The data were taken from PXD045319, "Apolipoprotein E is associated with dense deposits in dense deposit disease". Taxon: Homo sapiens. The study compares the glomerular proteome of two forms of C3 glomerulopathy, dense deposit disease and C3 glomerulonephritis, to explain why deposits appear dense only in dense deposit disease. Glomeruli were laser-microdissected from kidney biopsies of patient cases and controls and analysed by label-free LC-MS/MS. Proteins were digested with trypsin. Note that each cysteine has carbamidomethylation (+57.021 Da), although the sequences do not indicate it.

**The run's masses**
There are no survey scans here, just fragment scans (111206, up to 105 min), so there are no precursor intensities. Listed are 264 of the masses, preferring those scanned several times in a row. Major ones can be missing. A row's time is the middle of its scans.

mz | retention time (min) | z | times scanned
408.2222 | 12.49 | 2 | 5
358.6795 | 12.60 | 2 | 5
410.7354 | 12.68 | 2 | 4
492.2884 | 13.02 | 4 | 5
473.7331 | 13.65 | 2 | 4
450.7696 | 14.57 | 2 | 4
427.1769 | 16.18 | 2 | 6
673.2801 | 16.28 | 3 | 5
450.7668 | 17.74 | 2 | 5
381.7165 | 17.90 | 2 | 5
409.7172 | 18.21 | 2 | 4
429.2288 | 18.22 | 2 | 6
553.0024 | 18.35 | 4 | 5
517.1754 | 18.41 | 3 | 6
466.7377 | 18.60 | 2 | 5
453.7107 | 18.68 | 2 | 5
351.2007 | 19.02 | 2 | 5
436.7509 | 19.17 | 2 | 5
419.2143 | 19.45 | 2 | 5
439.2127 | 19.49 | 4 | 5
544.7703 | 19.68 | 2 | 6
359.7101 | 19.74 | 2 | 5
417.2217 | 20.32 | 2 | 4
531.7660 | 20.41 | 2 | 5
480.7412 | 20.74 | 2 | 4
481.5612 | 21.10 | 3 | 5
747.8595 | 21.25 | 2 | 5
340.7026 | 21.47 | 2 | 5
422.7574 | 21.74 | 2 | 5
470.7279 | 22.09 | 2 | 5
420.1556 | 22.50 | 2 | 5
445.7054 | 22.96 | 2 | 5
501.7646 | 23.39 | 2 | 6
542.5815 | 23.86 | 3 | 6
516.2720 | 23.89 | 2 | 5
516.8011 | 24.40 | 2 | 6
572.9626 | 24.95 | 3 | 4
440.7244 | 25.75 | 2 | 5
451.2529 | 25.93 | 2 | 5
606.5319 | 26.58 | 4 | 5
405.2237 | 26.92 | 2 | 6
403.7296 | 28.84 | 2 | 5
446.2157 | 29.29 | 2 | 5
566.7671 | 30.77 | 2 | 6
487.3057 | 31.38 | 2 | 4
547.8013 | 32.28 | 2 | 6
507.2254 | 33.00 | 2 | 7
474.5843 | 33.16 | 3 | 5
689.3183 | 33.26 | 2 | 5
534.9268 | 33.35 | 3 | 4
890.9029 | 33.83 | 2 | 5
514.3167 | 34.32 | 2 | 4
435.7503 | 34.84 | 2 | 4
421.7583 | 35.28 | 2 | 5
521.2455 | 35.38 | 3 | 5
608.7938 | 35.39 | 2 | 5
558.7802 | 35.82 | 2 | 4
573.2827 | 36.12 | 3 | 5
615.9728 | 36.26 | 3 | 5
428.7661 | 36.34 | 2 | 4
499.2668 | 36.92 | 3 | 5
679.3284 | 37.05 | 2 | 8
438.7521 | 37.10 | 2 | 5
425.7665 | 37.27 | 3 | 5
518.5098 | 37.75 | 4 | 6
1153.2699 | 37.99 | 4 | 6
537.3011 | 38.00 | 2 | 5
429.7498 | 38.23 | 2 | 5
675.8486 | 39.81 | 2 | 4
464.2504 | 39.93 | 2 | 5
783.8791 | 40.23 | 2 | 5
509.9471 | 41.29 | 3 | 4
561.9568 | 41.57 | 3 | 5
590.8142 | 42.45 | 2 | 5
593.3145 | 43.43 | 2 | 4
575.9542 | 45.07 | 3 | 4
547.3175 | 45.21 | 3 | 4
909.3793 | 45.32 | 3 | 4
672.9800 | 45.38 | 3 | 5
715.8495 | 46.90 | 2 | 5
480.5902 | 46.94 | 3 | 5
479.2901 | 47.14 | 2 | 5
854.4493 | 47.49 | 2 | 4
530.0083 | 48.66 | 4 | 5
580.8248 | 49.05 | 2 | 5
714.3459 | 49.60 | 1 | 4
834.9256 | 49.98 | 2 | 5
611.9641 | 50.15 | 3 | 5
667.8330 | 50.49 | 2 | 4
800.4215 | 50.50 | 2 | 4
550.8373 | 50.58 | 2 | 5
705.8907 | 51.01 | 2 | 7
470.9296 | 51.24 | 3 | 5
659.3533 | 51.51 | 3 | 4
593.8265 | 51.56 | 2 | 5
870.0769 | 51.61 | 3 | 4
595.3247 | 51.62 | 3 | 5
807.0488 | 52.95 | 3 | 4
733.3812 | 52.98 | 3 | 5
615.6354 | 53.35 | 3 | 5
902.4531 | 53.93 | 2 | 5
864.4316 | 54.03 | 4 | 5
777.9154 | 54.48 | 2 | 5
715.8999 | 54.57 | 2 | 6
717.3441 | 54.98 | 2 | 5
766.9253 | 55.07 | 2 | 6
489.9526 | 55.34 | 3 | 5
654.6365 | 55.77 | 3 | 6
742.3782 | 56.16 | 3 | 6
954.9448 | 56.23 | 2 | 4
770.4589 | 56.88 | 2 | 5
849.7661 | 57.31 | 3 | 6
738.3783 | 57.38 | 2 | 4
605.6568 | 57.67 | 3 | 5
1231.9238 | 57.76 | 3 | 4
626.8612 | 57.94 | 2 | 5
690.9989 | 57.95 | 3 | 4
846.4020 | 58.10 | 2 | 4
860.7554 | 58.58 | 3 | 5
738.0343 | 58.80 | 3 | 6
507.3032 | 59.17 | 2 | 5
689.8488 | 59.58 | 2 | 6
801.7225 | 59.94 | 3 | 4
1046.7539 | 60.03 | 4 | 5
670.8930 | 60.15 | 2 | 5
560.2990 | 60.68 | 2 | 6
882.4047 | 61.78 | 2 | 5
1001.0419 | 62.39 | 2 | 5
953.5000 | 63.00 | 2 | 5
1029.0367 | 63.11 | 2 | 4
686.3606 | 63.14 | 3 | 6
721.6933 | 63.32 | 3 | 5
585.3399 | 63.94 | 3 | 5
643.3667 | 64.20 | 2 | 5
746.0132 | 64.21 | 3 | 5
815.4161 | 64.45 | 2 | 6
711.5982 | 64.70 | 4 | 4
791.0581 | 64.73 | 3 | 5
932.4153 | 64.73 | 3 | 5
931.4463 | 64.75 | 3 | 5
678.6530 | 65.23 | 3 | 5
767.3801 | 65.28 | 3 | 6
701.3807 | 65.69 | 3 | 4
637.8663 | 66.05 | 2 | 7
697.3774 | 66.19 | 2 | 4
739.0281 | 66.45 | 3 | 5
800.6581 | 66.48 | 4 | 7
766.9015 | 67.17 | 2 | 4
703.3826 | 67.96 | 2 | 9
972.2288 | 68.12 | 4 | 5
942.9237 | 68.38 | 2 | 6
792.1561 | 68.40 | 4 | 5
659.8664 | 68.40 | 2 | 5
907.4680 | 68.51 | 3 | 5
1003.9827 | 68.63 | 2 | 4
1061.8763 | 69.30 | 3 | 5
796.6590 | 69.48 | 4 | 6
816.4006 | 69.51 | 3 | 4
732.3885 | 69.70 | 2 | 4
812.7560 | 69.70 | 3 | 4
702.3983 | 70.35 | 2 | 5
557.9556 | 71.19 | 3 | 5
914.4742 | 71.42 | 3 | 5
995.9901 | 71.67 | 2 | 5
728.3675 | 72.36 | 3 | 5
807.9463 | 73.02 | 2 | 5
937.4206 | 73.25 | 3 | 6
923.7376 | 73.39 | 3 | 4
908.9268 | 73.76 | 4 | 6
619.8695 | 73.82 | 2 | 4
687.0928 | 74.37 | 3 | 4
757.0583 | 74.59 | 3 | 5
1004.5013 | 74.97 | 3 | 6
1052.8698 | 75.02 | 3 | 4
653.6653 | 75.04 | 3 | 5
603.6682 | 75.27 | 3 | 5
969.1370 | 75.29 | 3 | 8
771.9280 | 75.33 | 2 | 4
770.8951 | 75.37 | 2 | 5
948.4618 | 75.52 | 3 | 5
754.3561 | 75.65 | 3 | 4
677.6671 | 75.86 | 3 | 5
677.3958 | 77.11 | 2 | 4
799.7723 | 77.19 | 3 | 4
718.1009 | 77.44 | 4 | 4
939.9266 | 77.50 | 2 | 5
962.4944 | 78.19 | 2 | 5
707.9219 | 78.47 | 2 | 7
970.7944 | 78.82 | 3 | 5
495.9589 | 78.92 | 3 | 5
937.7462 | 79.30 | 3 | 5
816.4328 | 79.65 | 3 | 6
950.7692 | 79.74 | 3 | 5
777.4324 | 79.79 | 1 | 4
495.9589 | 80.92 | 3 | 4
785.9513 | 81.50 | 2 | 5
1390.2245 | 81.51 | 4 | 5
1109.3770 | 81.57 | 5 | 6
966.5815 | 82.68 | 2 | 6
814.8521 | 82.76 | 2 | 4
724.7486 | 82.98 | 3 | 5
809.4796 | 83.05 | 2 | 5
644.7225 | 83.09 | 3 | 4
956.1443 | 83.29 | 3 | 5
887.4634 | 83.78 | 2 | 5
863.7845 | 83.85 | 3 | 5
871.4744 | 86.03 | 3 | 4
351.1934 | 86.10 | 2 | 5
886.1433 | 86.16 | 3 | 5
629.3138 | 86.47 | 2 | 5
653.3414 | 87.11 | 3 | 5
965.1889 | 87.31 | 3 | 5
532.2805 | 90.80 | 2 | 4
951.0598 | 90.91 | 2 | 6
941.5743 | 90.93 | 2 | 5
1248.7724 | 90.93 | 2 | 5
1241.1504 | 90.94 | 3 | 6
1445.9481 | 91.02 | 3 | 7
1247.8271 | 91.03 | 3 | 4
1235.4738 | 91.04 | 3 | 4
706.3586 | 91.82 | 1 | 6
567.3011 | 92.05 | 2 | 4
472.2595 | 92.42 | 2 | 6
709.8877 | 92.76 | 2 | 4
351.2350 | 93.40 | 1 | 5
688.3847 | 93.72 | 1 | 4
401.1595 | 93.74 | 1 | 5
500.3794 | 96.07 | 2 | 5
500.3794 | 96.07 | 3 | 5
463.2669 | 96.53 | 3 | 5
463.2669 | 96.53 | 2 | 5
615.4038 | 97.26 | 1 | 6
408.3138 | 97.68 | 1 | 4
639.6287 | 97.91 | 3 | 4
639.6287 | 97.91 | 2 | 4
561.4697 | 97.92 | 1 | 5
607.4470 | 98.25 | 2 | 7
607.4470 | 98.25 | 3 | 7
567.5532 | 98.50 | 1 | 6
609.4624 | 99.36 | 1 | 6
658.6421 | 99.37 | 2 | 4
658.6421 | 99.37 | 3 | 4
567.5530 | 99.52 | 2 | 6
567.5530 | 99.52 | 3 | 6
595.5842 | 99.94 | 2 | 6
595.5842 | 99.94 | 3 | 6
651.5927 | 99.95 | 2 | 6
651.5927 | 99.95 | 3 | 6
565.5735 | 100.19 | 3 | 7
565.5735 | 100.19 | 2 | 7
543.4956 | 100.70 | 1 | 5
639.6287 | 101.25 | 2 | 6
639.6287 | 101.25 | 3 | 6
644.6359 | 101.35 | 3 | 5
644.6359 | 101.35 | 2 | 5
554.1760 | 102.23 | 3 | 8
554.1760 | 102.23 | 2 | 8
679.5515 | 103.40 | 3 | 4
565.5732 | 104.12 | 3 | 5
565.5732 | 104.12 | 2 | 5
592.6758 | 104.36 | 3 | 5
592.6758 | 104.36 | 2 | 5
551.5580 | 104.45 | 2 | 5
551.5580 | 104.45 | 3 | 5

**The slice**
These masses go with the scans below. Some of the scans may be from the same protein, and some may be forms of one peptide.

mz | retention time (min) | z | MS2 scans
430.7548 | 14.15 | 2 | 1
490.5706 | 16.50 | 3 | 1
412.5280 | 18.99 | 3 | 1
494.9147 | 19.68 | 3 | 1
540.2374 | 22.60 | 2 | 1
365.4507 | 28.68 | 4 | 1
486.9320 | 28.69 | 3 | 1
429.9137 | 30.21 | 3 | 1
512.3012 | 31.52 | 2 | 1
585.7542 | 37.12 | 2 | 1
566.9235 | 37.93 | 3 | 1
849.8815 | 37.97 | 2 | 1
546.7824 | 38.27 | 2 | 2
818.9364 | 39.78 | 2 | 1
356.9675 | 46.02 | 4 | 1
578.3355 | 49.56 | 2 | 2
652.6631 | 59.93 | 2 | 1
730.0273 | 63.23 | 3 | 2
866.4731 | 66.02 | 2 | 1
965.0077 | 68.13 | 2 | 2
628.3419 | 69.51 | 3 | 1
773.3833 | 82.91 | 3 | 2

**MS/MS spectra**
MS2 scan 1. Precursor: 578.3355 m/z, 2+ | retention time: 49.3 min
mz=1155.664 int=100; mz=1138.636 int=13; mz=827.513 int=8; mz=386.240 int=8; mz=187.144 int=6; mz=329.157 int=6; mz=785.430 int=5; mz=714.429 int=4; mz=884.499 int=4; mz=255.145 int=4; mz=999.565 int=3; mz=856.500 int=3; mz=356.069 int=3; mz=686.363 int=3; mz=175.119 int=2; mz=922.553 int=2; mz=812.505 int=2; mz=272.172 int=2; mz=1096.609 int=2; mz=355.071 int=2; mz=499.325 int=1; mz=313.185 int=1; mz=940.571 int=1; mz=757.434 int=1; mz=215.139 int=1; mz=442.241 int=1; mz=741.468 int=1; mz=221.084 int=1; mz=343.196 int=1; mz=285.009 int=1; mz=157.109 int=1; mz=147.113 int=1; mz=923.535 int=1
Interpretation: RGDLPFVVPR
Estimated confidence: high
Also possible: none
Ion assignments:
157.109 y1-H2O
175.119 y1
255.145 y2-NH3
272.172 y2
329.157 b3
442.241 b4
686.363 b6
714.429 y6
757.434 a7
785.430 b7
827.513 y7
856.500 a8
884.499 b8
999.565 y9
1155.664 p

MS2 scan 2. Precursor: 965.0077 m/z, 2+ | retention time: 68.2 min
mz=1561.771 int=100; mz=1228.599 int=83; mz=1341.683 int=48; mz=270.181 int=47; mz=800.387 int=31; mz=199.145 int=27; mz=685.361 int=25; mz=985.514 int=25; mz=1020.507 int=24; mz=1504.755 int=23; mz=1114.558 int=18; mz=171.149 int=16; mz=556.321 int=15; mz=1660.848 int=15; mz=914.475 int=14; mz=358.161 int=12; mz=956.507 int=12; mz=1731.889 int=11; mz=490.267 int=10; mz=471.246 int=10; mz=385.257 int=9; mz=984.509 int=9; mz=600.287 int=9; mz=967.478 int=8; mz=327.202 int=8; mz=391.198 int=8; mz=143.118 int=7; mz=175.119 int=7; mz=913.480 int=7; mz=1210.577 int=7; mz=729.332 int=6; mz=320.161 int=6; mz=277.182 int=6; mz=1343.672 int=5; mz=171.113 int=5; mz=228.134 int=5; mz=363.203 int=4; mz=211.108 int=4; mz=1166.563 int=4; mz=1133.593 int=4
Interpretation: VVAVGYINEAIDEGNPLR
Estimated confidence: high
Also possible: none
Ion assignments:
171.149 a2
175.119 y1
199.145 b2
228.134 int. AVG
270.181 b3
320.161 int. VGY
327.202 int. VAVG
358.161 int. IDE
385.257 y3
391.198 int. YIN
556.321 y5
685.361 y6
800.387 y7
913.480 y8
967.478 y9-NH3
984.509 y9
1210.577 y11-NH3

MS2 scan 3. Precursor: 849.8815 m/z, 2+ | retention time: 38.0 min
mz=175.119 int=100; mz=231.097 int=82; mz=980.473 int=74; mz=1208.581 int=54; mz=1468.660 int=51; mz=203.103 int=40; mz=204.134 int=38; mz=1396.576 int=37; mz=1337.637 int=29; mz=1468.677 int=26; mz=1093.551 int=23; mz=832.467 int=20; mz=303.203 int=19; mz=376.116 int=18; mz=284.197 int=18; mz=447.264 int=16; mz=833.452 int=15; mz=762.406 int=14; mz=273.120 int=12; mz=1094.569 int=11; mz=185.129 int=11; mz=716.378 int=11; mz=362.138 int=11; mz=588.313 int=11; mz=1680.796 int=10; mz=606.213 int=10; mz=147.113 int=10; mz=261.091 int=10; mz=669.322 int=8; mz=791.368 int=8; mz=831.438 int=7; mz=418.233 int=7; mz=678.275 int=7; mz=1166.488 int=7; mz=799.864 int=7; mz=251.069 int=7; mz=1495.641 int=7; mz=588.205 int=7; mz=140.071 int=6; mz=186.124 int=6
Interpretation: TEMEDLMSSK(me)DDVGK
Estimated confidence: medium
Also possible: TEMEDLMSSKD(me)DVGK - very low
Ion assignments (first sequence):
147.113 y1
186.124 y2-H2O
203.103 a2
204.134 y2
231.097 b2
261.091 int. EM
303.203 y3
362.138 b3
376.116 int. MED
418.233 y4
588.205 b5-H2O
606.213 b5
669.322 y12^2
762.406 y7
980.473 y9
1093.551 y10
1166.488 b10
1208.581 y11
1337.637 y12
1396.576 b12
1468.660 y13
1495.641 b13

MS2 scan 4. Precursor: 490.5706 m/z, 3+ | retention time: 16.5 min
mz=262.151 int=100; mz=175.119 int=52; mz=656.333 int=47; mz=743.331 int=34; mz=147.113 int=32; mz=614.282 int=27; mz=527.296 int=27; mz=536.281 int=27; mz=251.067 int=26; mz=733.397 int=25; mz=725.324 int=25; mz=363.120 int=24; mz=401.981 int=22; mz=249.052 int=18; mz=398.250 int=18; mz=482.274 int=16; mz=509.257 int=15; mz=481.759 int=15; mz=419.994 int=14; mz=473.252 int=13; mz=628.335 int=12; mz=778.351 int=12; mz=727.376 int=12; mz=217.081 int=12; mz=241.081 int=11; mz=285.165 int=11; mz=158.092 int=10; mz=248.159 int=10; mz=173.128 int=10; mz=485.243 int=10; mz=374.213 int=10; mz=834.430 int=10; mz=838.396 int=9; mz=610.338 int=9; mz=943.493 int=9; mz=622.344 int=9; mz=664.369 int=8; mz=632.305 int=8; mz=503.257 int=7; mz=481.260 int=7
Interpretation: RQLEEAE(-h2o)EEAQR
Estimated confidence: medium
Also possible: RQLEEAEE(-h2o)EAQR - very low
Ion assignments (first sequence):
158.092 y1-NH3
175.119 y1
285.165 b2
374.213 y3
398.250 b3
485.243 y4-H2O
503.257 y4
527.296 b4
614.282 y5-H2O
632.305 y5
656.333 b5
725.324 y6-H2O
727.376 b6
743.331 y6
838.396 b7

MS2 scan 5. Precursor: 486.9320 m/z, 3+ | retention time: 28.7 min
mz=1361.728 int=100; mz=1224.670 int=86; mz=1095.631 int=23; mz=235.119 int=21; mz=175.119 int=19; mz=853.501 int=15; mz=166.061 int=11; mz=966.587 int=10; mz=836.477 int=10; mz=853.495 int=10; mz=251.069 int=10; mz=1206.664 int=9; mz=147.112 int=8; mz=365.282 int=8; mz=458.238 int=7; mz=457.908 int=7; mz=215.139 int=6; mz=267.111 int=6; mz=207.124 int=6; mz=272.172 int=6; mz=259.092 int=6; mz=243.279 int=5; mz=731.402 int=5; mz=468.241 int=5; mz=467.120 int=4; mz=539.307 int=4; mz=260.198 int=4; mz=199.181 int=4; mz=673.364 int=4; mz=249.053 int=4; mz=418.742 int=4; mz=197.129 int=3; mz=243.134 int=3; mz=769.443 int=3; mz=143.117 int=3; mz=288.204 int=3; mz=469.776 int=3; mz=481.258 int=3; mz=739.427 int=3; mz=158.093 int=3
Interpretation: PHEELPSLQRPR
Estimated confidence: high
Also possible: none
Ion assignments:
158.093 y1-NH3
175.119 y1
207.124 a2
215.139 int. EL-CO
235.119 b2
243.134 int. EL
259.092 int. EE
267.111 int. HE
272.172 y2
418.742 y7-NH3^2
481.258 p-NH3^3
539.307 y4-NH3
739.427 y6-NH3
836.477 y7-NH3
853.501 y7
966.587 y8
1095.631 y9
1206.664 y10-H2O
1224.670 y10
1361.728 y11

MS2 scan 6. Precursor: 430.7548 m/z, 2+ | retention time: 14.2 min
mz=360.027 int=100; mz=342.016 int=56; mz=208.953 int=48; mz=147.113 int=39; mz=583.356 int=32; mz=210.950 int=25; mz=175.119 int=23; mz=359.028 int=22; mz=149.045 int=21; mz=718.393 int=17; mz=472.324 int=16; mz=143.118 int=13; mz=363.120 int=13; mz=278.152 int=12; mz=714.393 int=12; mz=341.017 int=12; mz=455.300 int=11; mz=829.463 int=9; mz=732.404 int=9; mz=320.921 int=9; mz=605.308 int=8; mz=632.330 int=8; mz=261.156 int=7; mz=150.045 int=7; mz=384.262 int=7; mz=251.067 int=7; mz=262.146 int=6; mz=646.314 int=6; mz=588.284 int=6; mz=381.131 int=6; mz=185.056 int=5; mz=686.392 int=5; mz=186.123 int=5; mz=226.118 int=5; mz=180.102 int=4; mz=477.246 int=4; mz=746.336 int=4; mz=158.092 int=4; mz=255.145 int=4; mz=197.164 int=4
Interpretation: K(me)LQAQMK
Estimated confidence: fairly high
Also possible: none
Ion assignments:
147.113 y1
278.152 y2
384.262 b3
455.300 b4
477.246 y4
583.356 b5
588.284 y5-NH3
605.308 y5
714.393 b6
718.393 y6

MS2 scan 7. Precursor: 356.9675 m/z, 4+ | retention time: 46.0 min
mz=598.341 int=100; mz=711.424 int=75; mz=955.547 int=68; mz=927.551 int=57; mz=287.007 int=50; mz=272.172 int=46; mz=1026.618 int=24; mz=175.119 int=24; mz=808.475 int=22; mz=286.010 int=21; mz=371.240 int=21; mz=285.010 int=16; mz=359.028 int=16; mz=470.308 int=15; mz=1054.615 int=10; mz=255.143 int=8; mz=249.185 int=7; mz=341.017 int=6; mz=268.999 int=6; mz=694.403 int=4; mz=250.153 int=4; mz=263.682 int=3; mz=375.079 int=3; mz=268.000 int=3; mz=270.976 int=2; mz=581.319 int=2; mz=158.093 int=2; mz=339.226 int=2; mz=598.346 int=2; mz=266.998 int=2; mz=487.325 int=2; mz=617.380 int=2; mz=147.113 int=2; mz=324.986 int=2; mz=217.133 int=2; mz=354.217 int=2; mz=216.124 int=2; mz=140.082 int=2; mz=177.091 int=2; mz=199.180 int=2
Compared with scan 1, the neutral mass is about 269.18 Da heavier. Recurring here: that scan's y1 and y2. Shifted by that mass: that scan's b3 to 598.341 (b5 here), b4 to 711.424 (b6 here), b6 to 955.547 (b8 here), b7 to 1054.615 (b9 here).
Interpretation: LRRGDLPFVVPR
Estimated confidence: high
Also possible: none
Ion assignments:
158.093 y1-NH3
175.119 y1
255.143 y2-NH3
272.172 y2
354.217 y3-NH3
371.240 y3
470.308 y4
581.319 b5-NH3
598.341 b5
617.380 y5
694.403 b6-NH3
711.424 b6
808.475 b7
927.551 a8
955.547 b8
1026.618 a9
1054.615 b9

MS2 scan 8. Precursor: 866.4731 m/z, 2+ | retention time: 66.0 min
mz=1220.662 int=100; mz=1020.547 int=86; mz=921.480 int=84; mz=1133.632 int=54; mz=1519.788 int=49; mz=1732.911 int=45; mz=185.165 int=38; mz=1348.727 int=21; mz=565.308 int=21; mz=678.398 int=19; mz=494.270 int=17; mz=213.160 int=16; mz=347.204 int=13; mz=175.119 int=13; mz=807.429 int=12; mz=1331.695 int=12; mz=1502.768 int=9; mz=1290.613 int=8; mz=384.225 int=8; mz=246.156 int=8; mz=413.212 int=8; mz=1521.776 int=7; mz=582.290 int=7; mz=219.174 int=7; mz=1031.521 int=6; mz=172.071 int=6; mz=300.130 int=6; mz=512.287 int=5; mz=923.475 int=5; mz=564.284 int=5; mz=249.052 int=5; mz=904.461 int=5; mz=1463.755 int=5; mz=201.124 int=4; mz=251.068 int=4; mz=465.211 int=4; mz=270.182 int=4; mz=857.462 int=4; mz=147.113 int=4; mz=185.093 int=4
Interpretation: VIGNQSLVNELAFTAR
Estimated confidence: high
Also possible: none
Ion assignments:
172.071 int. GN
175.119 y1
185.165 a2
201.124 int. SL
213.160 b2
246.156 y2
270.182 b3
300.130 int. GNQ
347.204 y3
384.225 b4
413.212 int. IGNQ
494.270 y4
512.287 b5
565.308 y5
582.290 b6-NH3
678.398 y6
807.429 y7
857.462 p-H2O^2
904.461 y8-NH3
921.480 y8
1020.547 y9
1133.632 y10
1220.662 y11
1331.695 y12-NH3
1348.727 y12
1502.768 y14-NH3
1519.788 y14

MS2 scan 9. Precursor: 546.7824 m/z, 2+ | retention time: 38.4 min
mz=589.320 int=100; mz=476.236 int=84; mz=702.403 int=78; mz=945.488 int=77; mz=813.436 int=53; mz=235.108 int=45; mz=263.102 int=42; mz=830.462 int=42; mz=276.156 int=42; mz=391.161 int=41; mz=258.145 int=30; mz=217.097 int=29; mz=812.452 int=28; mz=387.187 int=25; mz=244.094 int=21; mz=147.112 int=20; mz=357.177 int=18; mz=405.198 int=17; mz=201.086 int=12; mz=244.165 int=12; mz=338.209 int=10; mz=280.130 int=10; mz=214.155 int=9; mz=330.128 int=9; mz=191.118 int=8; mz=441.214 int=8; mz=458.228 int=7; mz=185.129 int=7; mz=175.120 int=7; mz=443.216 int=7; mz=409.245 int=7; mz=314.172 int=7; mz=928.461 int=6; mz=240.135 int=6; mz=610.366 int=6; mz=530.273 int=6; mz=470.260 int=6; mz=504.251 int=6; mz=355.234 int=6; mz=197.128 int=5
Interpretation: FDQLLAEEK
Estimated confidence: high
Also possible: none
Ion assignments:
147.112 y1
185.129 int. LA
201.086 int. AE
235.108 a2
244.094 int. DQ
258.145 y2-H2O
263.102 b2
276.156 y2
314.172 int. LAE
330.128 int. AEE
355.234 int. QLL
357.177 int. DQL
387.187 y3-H2O
391.161 b3
405.198 y3
443.216 int. LAEE
458.228 y4-H2O
470.260 int. DQLL
476.236 y4
589.320 y5
702.403 y6
812.452 y7-H2O
813.436 y7-NH3
830.462 y7
928.461 y8-NH3
945.488 y8

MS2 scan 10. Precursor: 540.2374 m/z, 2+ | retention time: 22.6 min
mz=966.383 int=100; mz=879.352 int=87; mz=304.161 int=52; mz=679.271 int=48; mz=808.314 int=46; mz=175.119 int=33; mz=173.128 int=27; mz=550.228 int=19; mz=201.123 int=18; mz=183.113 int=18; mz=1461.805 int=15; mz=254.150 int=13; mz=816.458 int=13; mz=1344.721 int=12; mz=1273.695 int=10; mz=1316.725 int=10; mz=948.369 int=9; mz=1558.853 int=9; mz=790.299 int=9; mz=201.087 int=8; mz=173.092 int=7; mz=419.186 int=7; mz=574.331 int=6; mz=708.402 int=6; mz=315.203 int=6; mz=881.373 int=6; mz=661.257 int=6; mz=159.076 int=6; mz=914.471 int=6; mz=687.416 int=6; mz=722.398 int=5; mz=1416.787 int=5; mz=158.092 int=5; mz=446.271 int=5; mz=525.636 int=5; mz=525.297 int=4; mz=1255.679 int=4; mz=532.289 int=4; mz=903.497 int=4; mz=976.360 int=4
Interpretation: LSAEEMDER
Estimated confidence: high
Also possible: none
Ion assignments:
158.092 y1-NH3
159.076 int. SA
173.092 int. AE-CO
173.128 a2
175.119 y1
183.113 b2-H2O
201.087 int. AE
201.123 b2
254.150 b3-H2O
304.161 y2
419.186 y3
550.228 y4
661.257 y5-H2O
679.271 y5
790.299 y6-H2O
808.314 y6
879.352 y7
948.369 y8-H2O
966.383 y8
Probably mixed in: RSTITSREIQTAVR, 3+, precursor 539.97. Ions: y4 446.271, y5 574.331, y6 687.416, y7 816.458, b12 1344.721, y13 1461.805

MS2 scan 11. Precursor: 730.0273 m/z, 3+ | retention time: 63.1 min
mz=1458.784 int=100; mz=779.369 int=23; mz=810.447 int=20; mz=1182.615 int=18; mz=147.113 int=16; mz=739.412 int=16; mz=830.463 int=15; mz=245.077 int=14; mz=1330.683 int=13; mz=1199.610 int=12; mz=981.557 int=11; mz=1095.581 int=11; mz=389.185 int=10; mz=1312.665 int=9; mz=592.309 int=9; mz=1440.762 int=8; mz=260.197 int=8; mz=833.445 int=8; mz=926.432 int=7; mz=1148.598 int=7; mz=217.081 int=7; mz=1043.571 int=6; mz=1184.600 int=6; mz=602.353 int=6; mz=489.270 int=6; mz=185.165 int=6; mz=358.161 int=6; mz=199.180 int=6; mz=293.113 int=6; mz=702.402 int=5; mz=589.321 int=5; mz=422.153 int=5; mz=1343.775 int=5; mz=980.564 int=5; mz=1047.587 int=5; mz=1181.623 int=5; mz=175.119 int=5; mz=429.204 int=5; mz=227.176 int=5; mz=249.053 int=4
Interpretation: DELADEIANSSGK(fo)GALALEEK
Estimated confidence: very low
Also possible: none
Ion assignments:
147.113 y1
217.081 a2
245.077 b2
358.161 b3
429.204 b4
589.321 y5
702.402 y6
830.463 y8
1043.571 y10

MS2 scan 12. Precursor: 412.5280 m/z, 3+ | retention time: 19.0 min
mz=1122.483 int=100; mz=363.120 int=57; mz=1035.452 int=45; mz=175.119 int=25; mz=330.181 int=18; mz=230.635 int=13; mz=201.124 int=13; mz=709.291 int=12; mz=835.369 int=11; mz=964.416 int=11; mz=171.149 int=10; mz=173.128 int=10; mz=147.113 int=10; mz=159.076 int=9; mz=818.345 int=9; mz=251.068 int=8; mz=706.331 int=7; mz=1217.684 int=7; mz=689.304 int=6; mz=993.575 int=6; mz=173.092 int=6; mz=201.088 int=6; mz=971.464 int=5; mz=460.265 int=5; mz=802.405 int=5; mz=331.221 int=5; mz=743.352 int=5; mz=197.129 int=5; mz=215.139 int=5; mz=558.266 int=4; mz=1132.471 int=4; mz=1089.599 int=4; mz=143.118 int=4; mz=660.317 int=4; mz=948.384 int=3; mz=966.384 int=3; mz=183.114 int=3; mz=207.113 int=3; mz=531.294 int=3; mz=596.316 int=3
Compared with scan 10, this peptide measures about 156.10 Da heavier. The peaks in common include that scan's b2 and y1. Shifted by that mass: that scan's y2 to 460.265 (y3 here), y4 to 706.331 (y5 here), y5 to 835.369 (y6 here), y6 to 964.416 (y7 here), y7 to 1035.452 (y8 here).
Interpretation: LSAEEMDERR
Estimated confidence: high
Also possible: none
Ion assignments:
159.076 int. SA
173.092 int. AE-CO
173.128 a2
175.119 y1
183.114 b2-H2O
201.088 int. AE
201.124 b2
230.635 y3^2
331.221 y2
460.265 y3
558.266 y4-NH3
689.304 y5-NH3
706.331 y5
818.345 y6-NH3
835.369 y6
964.416 y7
1035.452 y8
1122.483 y9

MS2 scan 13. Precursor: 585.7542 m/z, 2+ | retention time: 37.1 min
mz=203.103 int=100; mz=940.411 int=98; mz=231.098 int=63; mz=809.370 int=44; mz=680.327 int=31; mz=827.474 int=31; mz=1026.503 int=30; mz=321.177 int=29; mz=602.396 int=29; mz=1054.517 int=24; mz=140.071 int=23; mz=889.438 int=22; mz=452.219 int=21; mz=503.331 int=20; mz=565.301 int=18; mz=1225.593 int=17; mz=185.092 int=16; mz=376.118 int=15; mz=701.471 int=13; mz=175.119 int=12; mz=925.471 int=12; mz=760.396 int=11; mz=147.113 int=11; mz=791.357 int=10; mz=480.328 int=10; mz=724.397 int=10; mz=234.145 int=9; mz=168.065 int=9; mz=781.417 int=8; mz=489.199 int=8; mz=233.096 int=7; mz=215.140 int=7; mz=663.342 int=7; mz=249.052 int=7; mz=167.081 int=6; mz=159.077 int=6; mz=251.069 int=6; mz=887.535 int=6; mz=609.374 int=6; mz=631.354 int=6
Interpretation: TEMEDLMSSK
Estimated confidence: high
Also possible: none
Ion assignments:
147.113 y1
203.103 a2
231.098 b2
234.145 y2
321.177 y3
376.118 int. MED
452.219 y4
489.199 int. MEDL
565.301 y5
680.327 y6
791.357 y7-H2O
809.370 y7
940.411 y8

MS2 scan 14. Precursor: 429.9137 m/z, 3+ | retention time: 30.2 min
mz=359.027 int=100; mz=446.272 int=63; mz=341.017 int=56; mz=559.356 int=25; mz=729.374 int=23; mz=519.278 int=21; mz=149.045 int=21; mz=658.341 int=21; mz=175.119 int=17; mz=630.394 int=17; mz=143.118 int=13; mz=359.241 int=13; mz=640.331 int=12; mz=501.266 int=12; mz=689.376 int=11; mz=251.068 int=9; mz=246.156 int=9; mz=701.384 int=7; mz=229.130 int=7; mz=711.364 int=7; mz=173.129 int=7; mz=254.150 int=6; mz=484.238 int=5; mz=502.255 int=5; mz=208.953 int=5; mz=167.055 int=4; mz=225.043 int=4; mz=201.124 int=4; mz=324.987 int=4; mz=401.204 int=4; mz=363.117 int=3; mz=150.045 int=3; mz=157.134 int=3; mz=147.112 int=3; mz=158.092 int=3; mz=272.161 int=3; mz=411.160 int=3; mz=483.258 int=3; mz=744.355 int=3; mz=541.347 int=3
Interpretation: EKETK(ac)ALSLAR
Estimated confidence: fairly high
Also possible: none
Ion assignments:
143.118 Imm-K(ac)
158.092 y1-NH3
173.129 int. LS-CO
175.119 y1
201.124 int. LS
229.130 y2-NH3
246.156 y2
254.150 int. TK(ac)-H2O
272.161 int. TK(ac)
359.241 y3
401.204 int. ETK(ac)
446.272 y4
541.347 y5-H2O
559.356 y5
630.394 y6
640.331 b5-H2O
658.341 b5
701.384 a6
711.364 b6-H2O
729.374 b6

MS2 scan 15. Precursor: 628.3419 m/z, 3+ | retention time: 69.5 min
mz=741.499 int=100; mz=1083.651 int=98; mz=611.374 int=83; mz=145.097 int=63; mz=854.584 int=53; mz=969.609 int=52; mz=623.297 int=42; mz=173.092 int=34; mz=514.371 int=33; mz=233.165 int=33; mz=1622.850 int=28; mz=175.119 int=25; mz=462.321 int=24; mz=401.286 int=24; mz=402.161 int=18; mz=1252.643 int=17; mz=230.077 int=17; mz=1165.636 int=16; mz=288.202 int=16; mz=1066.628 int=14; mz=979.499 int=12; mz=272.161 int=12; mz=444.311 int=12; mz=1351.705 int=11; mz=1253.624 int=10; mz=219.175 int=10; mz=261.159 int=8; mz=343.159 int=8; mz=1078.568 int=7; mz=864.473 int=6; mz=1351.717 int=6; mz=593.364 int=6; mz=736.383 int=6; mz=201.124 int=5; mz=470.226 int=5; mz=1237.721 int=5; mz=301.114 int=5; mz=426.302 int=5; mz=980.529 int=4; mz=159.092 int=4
Interpretation: FLSAIVSSVDKIPYGMR
Estimated confidence: high
Also possible: none
Ion assignments:
175.119 y1
233.165 a2
261.159 b2
272.161 int. LSA
623.297 y5
736.383 y6
864.473 y7
979.499 y8
1078.568 y9
1252.643 y11
1351.705 y12
1622.850 y15

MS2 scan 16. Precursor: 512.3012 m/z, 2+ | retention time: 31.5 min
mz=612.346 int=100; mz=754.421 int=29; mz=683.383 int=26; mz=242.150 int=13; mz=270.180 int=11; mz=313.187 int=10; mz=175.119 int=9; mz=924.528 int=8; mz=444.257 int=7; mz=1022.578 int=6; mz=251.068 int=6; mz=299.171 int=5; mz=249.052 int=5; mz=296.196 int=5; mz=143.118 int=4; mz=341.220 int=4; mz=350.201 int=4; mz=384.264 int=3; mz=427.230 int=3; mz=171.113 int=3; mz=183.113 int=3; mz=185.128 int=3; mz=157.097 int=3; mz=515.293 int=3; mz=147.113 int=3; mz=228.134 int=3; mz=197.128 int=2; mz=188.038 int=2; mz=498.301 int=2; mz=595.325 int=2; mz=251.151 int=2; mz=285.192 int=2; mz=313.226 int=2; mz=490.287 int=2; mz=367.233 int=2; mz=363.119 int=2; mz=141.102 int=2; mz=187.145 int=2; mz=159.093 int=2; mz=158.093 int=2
Interpretation: VGLAAPAPTAR
Estimated confidence: high
Also possible: none
Ion assignments:
143.118 int. GL-CO
157.097 b2
158.093 y1-NH3
171.113 int. GL
175.119 y1
185.128 int. LA
242.150 int. GLA
270.180 b3
313.187 int. GLAA
313.226 a4
341.220 b4
427.230 y4-NH3
444.257 y4
515.293 y5
595.325 y6-NH3
612.346 y6
683.383 y7
754.421 y8
924.528 y10

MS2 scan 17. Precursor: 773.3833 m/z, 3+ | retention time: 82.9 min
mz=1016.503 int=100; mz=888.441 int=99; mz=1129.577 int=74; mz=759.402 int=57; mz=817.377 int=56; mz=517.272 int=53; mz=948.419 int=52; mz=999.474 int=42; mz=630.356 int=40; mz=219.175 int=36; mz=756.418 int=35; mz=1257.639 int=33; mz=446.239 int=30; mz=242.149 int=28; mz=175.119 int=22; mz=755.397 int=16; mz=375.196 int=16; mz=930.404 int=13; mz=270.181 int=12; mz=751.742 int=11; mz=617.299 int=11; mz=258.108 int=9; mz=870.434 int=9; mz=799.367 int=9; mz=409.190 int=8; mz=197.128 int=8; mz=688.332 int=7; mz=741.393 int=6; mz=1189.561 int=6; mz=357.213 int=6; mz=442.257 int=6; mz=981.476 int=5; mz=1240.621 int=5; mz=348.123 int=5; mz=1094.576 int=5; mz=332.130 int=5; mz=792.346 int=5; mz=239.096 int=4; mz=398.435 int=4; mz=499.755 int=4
Interpretation: LK(fo)SMEAEMIQLQEELAAAER
Estimated confidence: low
Also possible: (fo)-LKSMEAEMIQLQEELAAAER - very low
Ion assignments (first sequence):
175.119 y1
242.149 int. IQ
258.108 int. QE
270.181 b2
332.130 int. MEA
348.123 int. SME
357.213 b3
375.196 y3
409.190 b7^2
446.239 y4
499.755 y9-H2O^2
517.272 y5
617.299 b5
630.356 y6
688.332 b6
741.393 y7-H2O
759.402 y7
799.367 b7-H2O
817.377 b7
870.434 y8-H2O
888.441 y8
930.404 b8-H2O
948.419 b8
981.476 y17^2
999.474 y9-NH3
1016.503 y9
1129.577 y10
1189.561 b10
1240.621 y11-NH3
1257.639 y11

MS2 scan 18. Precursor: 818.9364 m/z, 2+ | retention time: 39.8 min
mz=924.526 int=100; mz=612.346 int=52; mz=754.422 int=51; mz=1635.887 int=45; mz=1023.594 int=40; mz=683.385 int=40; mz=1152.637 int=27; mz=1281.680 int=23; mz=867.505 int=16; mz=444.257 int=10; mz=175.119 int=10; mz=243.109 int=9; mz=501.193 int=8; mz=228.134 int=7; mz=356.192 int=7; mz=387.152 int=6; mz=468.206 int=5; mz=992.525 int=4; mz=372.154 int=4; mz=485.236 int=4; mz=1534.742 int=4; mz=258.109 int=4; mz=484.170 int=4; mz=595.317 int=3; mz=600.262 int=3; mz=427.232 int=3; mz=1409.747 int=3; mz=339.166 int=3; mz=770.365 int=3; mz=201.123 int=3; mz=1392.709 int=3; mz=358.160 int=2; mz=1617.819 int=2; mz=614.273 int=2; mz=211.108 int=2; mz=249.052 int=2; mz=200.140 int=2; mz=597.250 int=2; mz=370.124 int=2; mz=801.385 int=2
Relative to scan 16, the neutral mass is about 613.27 Da heavier. Recurring here: that scan's y1, y4, y6, y7, y8 and y10. Moved by the same mass: that scan's b2 to 770.365 (b7 here).
Interpretation: INQEEVGLAAPAPTAR
Estimated confidence: high
Also possible: none
Ion assignments:
175.119 y1
200.140 a2
211.108 b2-NH3
228.134 b2
243.109 int. NQ
258.109 int. QE
339.166 b3-NH3
356.192 b3
358.160 int. EEV
372.154 int. NQE
387.152 int. QEE
427.232 y4-NH3
444.257 y4
468.206 b4-NH3
485.236 b4
501.193 int. NQEE
595.317 y6-NH3
597.250 b5-NH3
612.346 y6
614.273 b5
683.385 y7
754.422 y8
770.365 b7
867.505 y9
924.526 y10
1023.594 y11
1152.637 y12
1281.680 y13
1392.709 y14-NH3
1409.747 y14

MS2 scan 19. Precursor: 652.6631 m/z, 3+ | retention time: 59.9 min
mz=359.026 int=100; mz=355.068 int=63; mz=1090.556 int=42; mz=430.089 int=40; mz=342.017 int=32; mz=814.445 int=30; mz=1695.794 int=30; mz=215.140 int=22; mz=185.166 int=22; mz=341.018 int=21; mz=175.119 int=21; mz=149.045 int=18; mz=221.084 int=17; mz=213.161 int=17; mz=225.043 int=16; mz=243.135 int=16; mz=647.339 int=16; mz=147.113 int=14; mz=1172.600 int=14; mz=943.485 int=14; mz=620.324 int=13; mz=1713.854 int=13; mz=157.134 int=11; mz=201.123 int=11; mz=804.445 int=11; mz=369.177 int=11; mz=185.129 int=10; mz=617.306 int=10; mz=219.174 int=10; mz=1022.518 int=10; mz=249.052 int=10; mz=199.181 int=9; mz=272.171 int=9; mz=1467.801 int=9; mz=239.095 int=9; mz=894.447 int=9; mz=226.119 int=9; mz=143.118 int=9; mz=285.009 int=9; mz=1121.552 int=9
Interpretation: LEMDLK(me)DLEAHIDSANK
Estimated confidence: very low
Also possible: none
Ion assignments:
147.113 y1
215.140 a2
243.135 b2
647.339 y6
1172.600 b10
1713.854 y15

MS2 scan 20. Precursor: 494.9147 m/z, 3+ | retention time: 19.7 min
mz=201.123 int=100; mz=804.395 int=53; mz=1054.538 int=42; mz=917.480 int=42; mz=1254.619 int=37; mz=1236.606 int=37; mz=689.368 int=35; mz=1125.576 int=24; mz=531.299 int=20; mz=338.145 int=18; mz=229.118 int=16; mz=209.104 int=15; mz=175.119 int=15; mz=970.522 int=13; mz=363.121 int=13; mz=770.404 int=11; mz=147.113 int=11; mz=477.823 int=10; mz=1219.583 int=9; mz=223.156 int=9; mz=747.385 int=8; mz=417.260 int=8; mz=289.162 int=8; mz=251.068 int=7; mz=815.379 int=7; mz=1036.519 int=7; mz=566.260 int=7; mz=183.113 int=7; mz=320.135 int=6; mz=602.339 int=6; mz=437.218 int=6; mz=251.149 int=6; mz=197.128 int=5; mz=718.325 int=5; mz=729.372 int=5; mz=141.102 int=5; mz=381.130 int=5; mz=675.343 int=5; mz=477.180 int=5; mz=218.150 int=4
Interpretation: DLEAHIDSANKNR
Estimated confidence: high
Also possible: none
Ion assignments:
175.119 y1
201.123 a2
209.104 int. AH
223.156 int. HI-CO
229.118 b2
251.149 int. HI
289.162 y2
320.135 int. EAH-H2O
338.145 int. EAH
417.260 y3
437.218 int. AHID
531.299 y4
566.260 b5
602.339 y5
689.368 y6
804.395 y7
917.480 y8
1054.538 y9
1125.576 y10
1236.606 y11-H2O
1254.619 y11

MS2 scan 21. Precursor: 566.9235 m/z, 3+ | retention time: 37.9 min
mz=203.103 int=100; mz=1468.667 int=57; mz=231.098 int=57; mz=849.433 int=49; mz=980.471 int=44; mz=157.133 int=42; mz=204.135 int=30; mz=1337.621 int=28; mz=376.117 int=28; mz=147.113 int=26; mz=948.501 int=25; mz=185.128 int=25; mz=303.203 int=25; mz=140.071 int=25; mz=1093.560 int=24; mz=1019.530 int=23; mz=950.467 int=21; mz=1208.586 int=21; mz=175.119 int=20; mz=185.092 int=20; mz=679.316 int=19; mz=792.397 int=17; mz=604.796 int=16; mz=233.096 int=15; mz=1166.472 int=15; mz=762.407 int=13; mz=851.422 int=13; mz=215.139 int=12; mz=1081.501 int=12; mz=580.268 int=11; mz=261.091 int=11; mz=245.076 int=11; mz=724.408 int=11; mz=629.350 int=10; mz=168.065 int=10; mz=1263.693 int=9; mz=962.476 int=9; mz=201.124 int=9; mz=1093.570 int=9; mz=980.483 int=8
Relative to scan 13, the neutral mass is about 528.25 Da heavier. Recurring here: that scan's b2 and y1. Shifted by that mass: scan 13's y2 to 762.407 (y7 here), y3 to 849.433 (y8 here), y4 to 980.471 (y9 here), y5 to 1093.560 (y10 here), y6 to 1208.586 (y11 here).
Interpretation: TEMEDLMSSK(me)DDVGK
Estimated confidence: medium
Also possible: TEMEDLMSSKD(me)DVGK - very low; TEMEDLMSSKDD(me)VGK - very low
Ion assignments (first sequence):
147.113 y1
203.103 a2
204.135 y2
231.098 b2
233.096 int. EM-CO
245.076 int. ED
261.091 int. EM
303.203 y3
376.117 int. MED
604.796 y11^2
762.407 y7
849.433 y8
980.471 y9
1093.560 y10
1208.586 y11
1337.621 y12
1468.667 y13

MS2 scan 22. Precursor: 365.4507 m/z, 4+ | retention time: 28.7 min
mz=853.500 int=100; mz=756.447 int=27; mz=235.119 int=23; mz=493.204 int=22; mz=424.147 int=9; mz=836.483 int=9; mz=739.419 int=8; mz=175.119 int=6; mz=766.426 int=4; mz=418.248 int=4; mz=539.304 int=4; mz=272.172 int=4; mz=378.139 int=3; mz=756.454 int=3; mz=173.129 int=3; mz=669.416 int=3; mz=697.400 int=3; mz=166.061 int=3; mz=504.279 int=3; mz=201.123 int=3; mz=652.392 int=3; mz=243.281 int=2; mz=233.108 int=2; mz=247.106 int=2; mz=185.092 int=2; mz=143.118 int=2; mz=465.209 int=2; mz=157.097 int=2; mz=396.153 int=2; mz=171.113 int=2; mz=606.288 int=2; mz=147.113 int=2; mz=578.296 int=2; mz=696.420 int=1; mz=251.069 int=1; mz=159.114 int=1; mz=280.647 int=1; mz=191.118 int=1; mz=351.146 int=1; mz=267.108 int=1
Same neutral mass as scan 5, in a different charge state and at about the same time. Shared peaks include that scan's b2, y1, y2 and y7.
Interpretation: PHEELPSLQRPR
Estimated confidence: high
Also possible: none
Ion assignments:
157.097 int. PS-CO
173.129 int. SL-CO
175.119 y1
185.092 int. PS
201.123 int. SL
235.119 b2
247.106 b4^2
267.108 int. HE
272.172 y2
378.139 int. HEE-H2O
396.153 int. HEE
418.248 y7-H2O^2
465.209 a4
493.204 b4
539.304 y4-NH3
578.296 a5
606.288 b5
652.392 y5-NH3
669.416 y5
739.419 y6-NH3
756.447 y6
853.500 y7

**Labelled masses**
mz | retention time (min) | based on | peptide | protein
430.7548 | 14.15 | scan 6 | K(me)LQAQMK | MYH9 (or a close relative)
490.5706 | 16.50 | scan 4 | RQLEEAE(-h2o)EEAQR (site uncertain) | MYH9
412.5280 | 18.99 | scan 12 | LSAEEMDERR | IQGAP2
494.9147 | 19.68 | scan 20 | DLEAHIDSANKNR | MYH9
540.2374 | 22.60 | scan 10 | LSAEEMDER | IQGAP2
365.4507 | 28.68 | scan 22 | PHEELPSLQRPR | IQGAP2
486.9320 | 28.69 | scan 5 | PHEELPSLQRPR | IQGAP2
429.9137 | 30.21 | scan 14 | EKETK(ac)ALSLAR | MYH9 (or a close relative)
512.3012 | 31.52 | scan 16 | VGLAAPAPTAR | MNDA
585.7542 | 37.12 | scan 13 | TEMEDLMSSK | MYH9
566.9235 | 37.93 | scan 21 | TEMEDLMSSK(me)DDVGK (site uncertain) | MYH9
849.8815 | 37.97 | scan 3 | TEMEDLMSSK(me)DDVGK (site uncertain) | MYH9
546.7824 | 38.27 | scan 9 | FDQLLAEEK | MYH9 (or a close relative)
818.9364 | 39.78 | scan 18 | INQEEVGLAAPAPTAR | MNDA
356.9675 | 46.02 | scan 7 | LRRGDLPFVVPR | MYH9
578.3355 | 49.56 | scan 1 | RGDLPFVVPR | MYH9
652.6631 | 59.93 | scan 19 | LEMDLK(me)DLEAHIDSANK (only a guess) | MYH9, if the peptide is right
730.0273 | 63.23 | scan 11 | DELADEIANSSGK(fo)GALALEEK (only a guess) | MYH9, if the peptide is right
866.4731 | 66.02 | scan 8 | VIGNQSLVNELAFTAR | ECH1
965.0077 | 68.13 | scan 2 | VVAVGYINEAIDEGNPLR | IQGAP2
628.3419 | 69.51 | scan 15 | FLSAIVSSVDKIPYGMR | IQGAP1
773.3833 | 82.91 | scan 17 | LK(fo)SMEAEMIQLQEELAAAER (site uncertain) | MYH9

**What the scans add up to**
- Scans 1, 3, 4, 6, 7, 9, 13, 14, 17, 20 and 21: 10 peptides of Myosin-9 (MYH9, P35579). These scans cover residues 1446-1454, 1473-1483, 1504-1518, 1621-1633, 1642-1648, 1675-1694, 1877-1888 and 1921-1932 of its 1960 residues. 3 of the peptides could also come from a close relative. Scans 11 and 19 may belong here too.
- Scans 2, 5, 10, 12 and 22: 4 peptides of Ras GTPase-activating-like protein IQGAP2 (IQGAP2, Q13576). These scans cover residues 2-13, 23-32 and 454-471 of its 1575 residues.
- Scans 16 and 18: 2 peptides of Myeloid cell nuclear differentiation antigen (MNDA, P41218). These scans cover residues 104-119 of its 407 residues.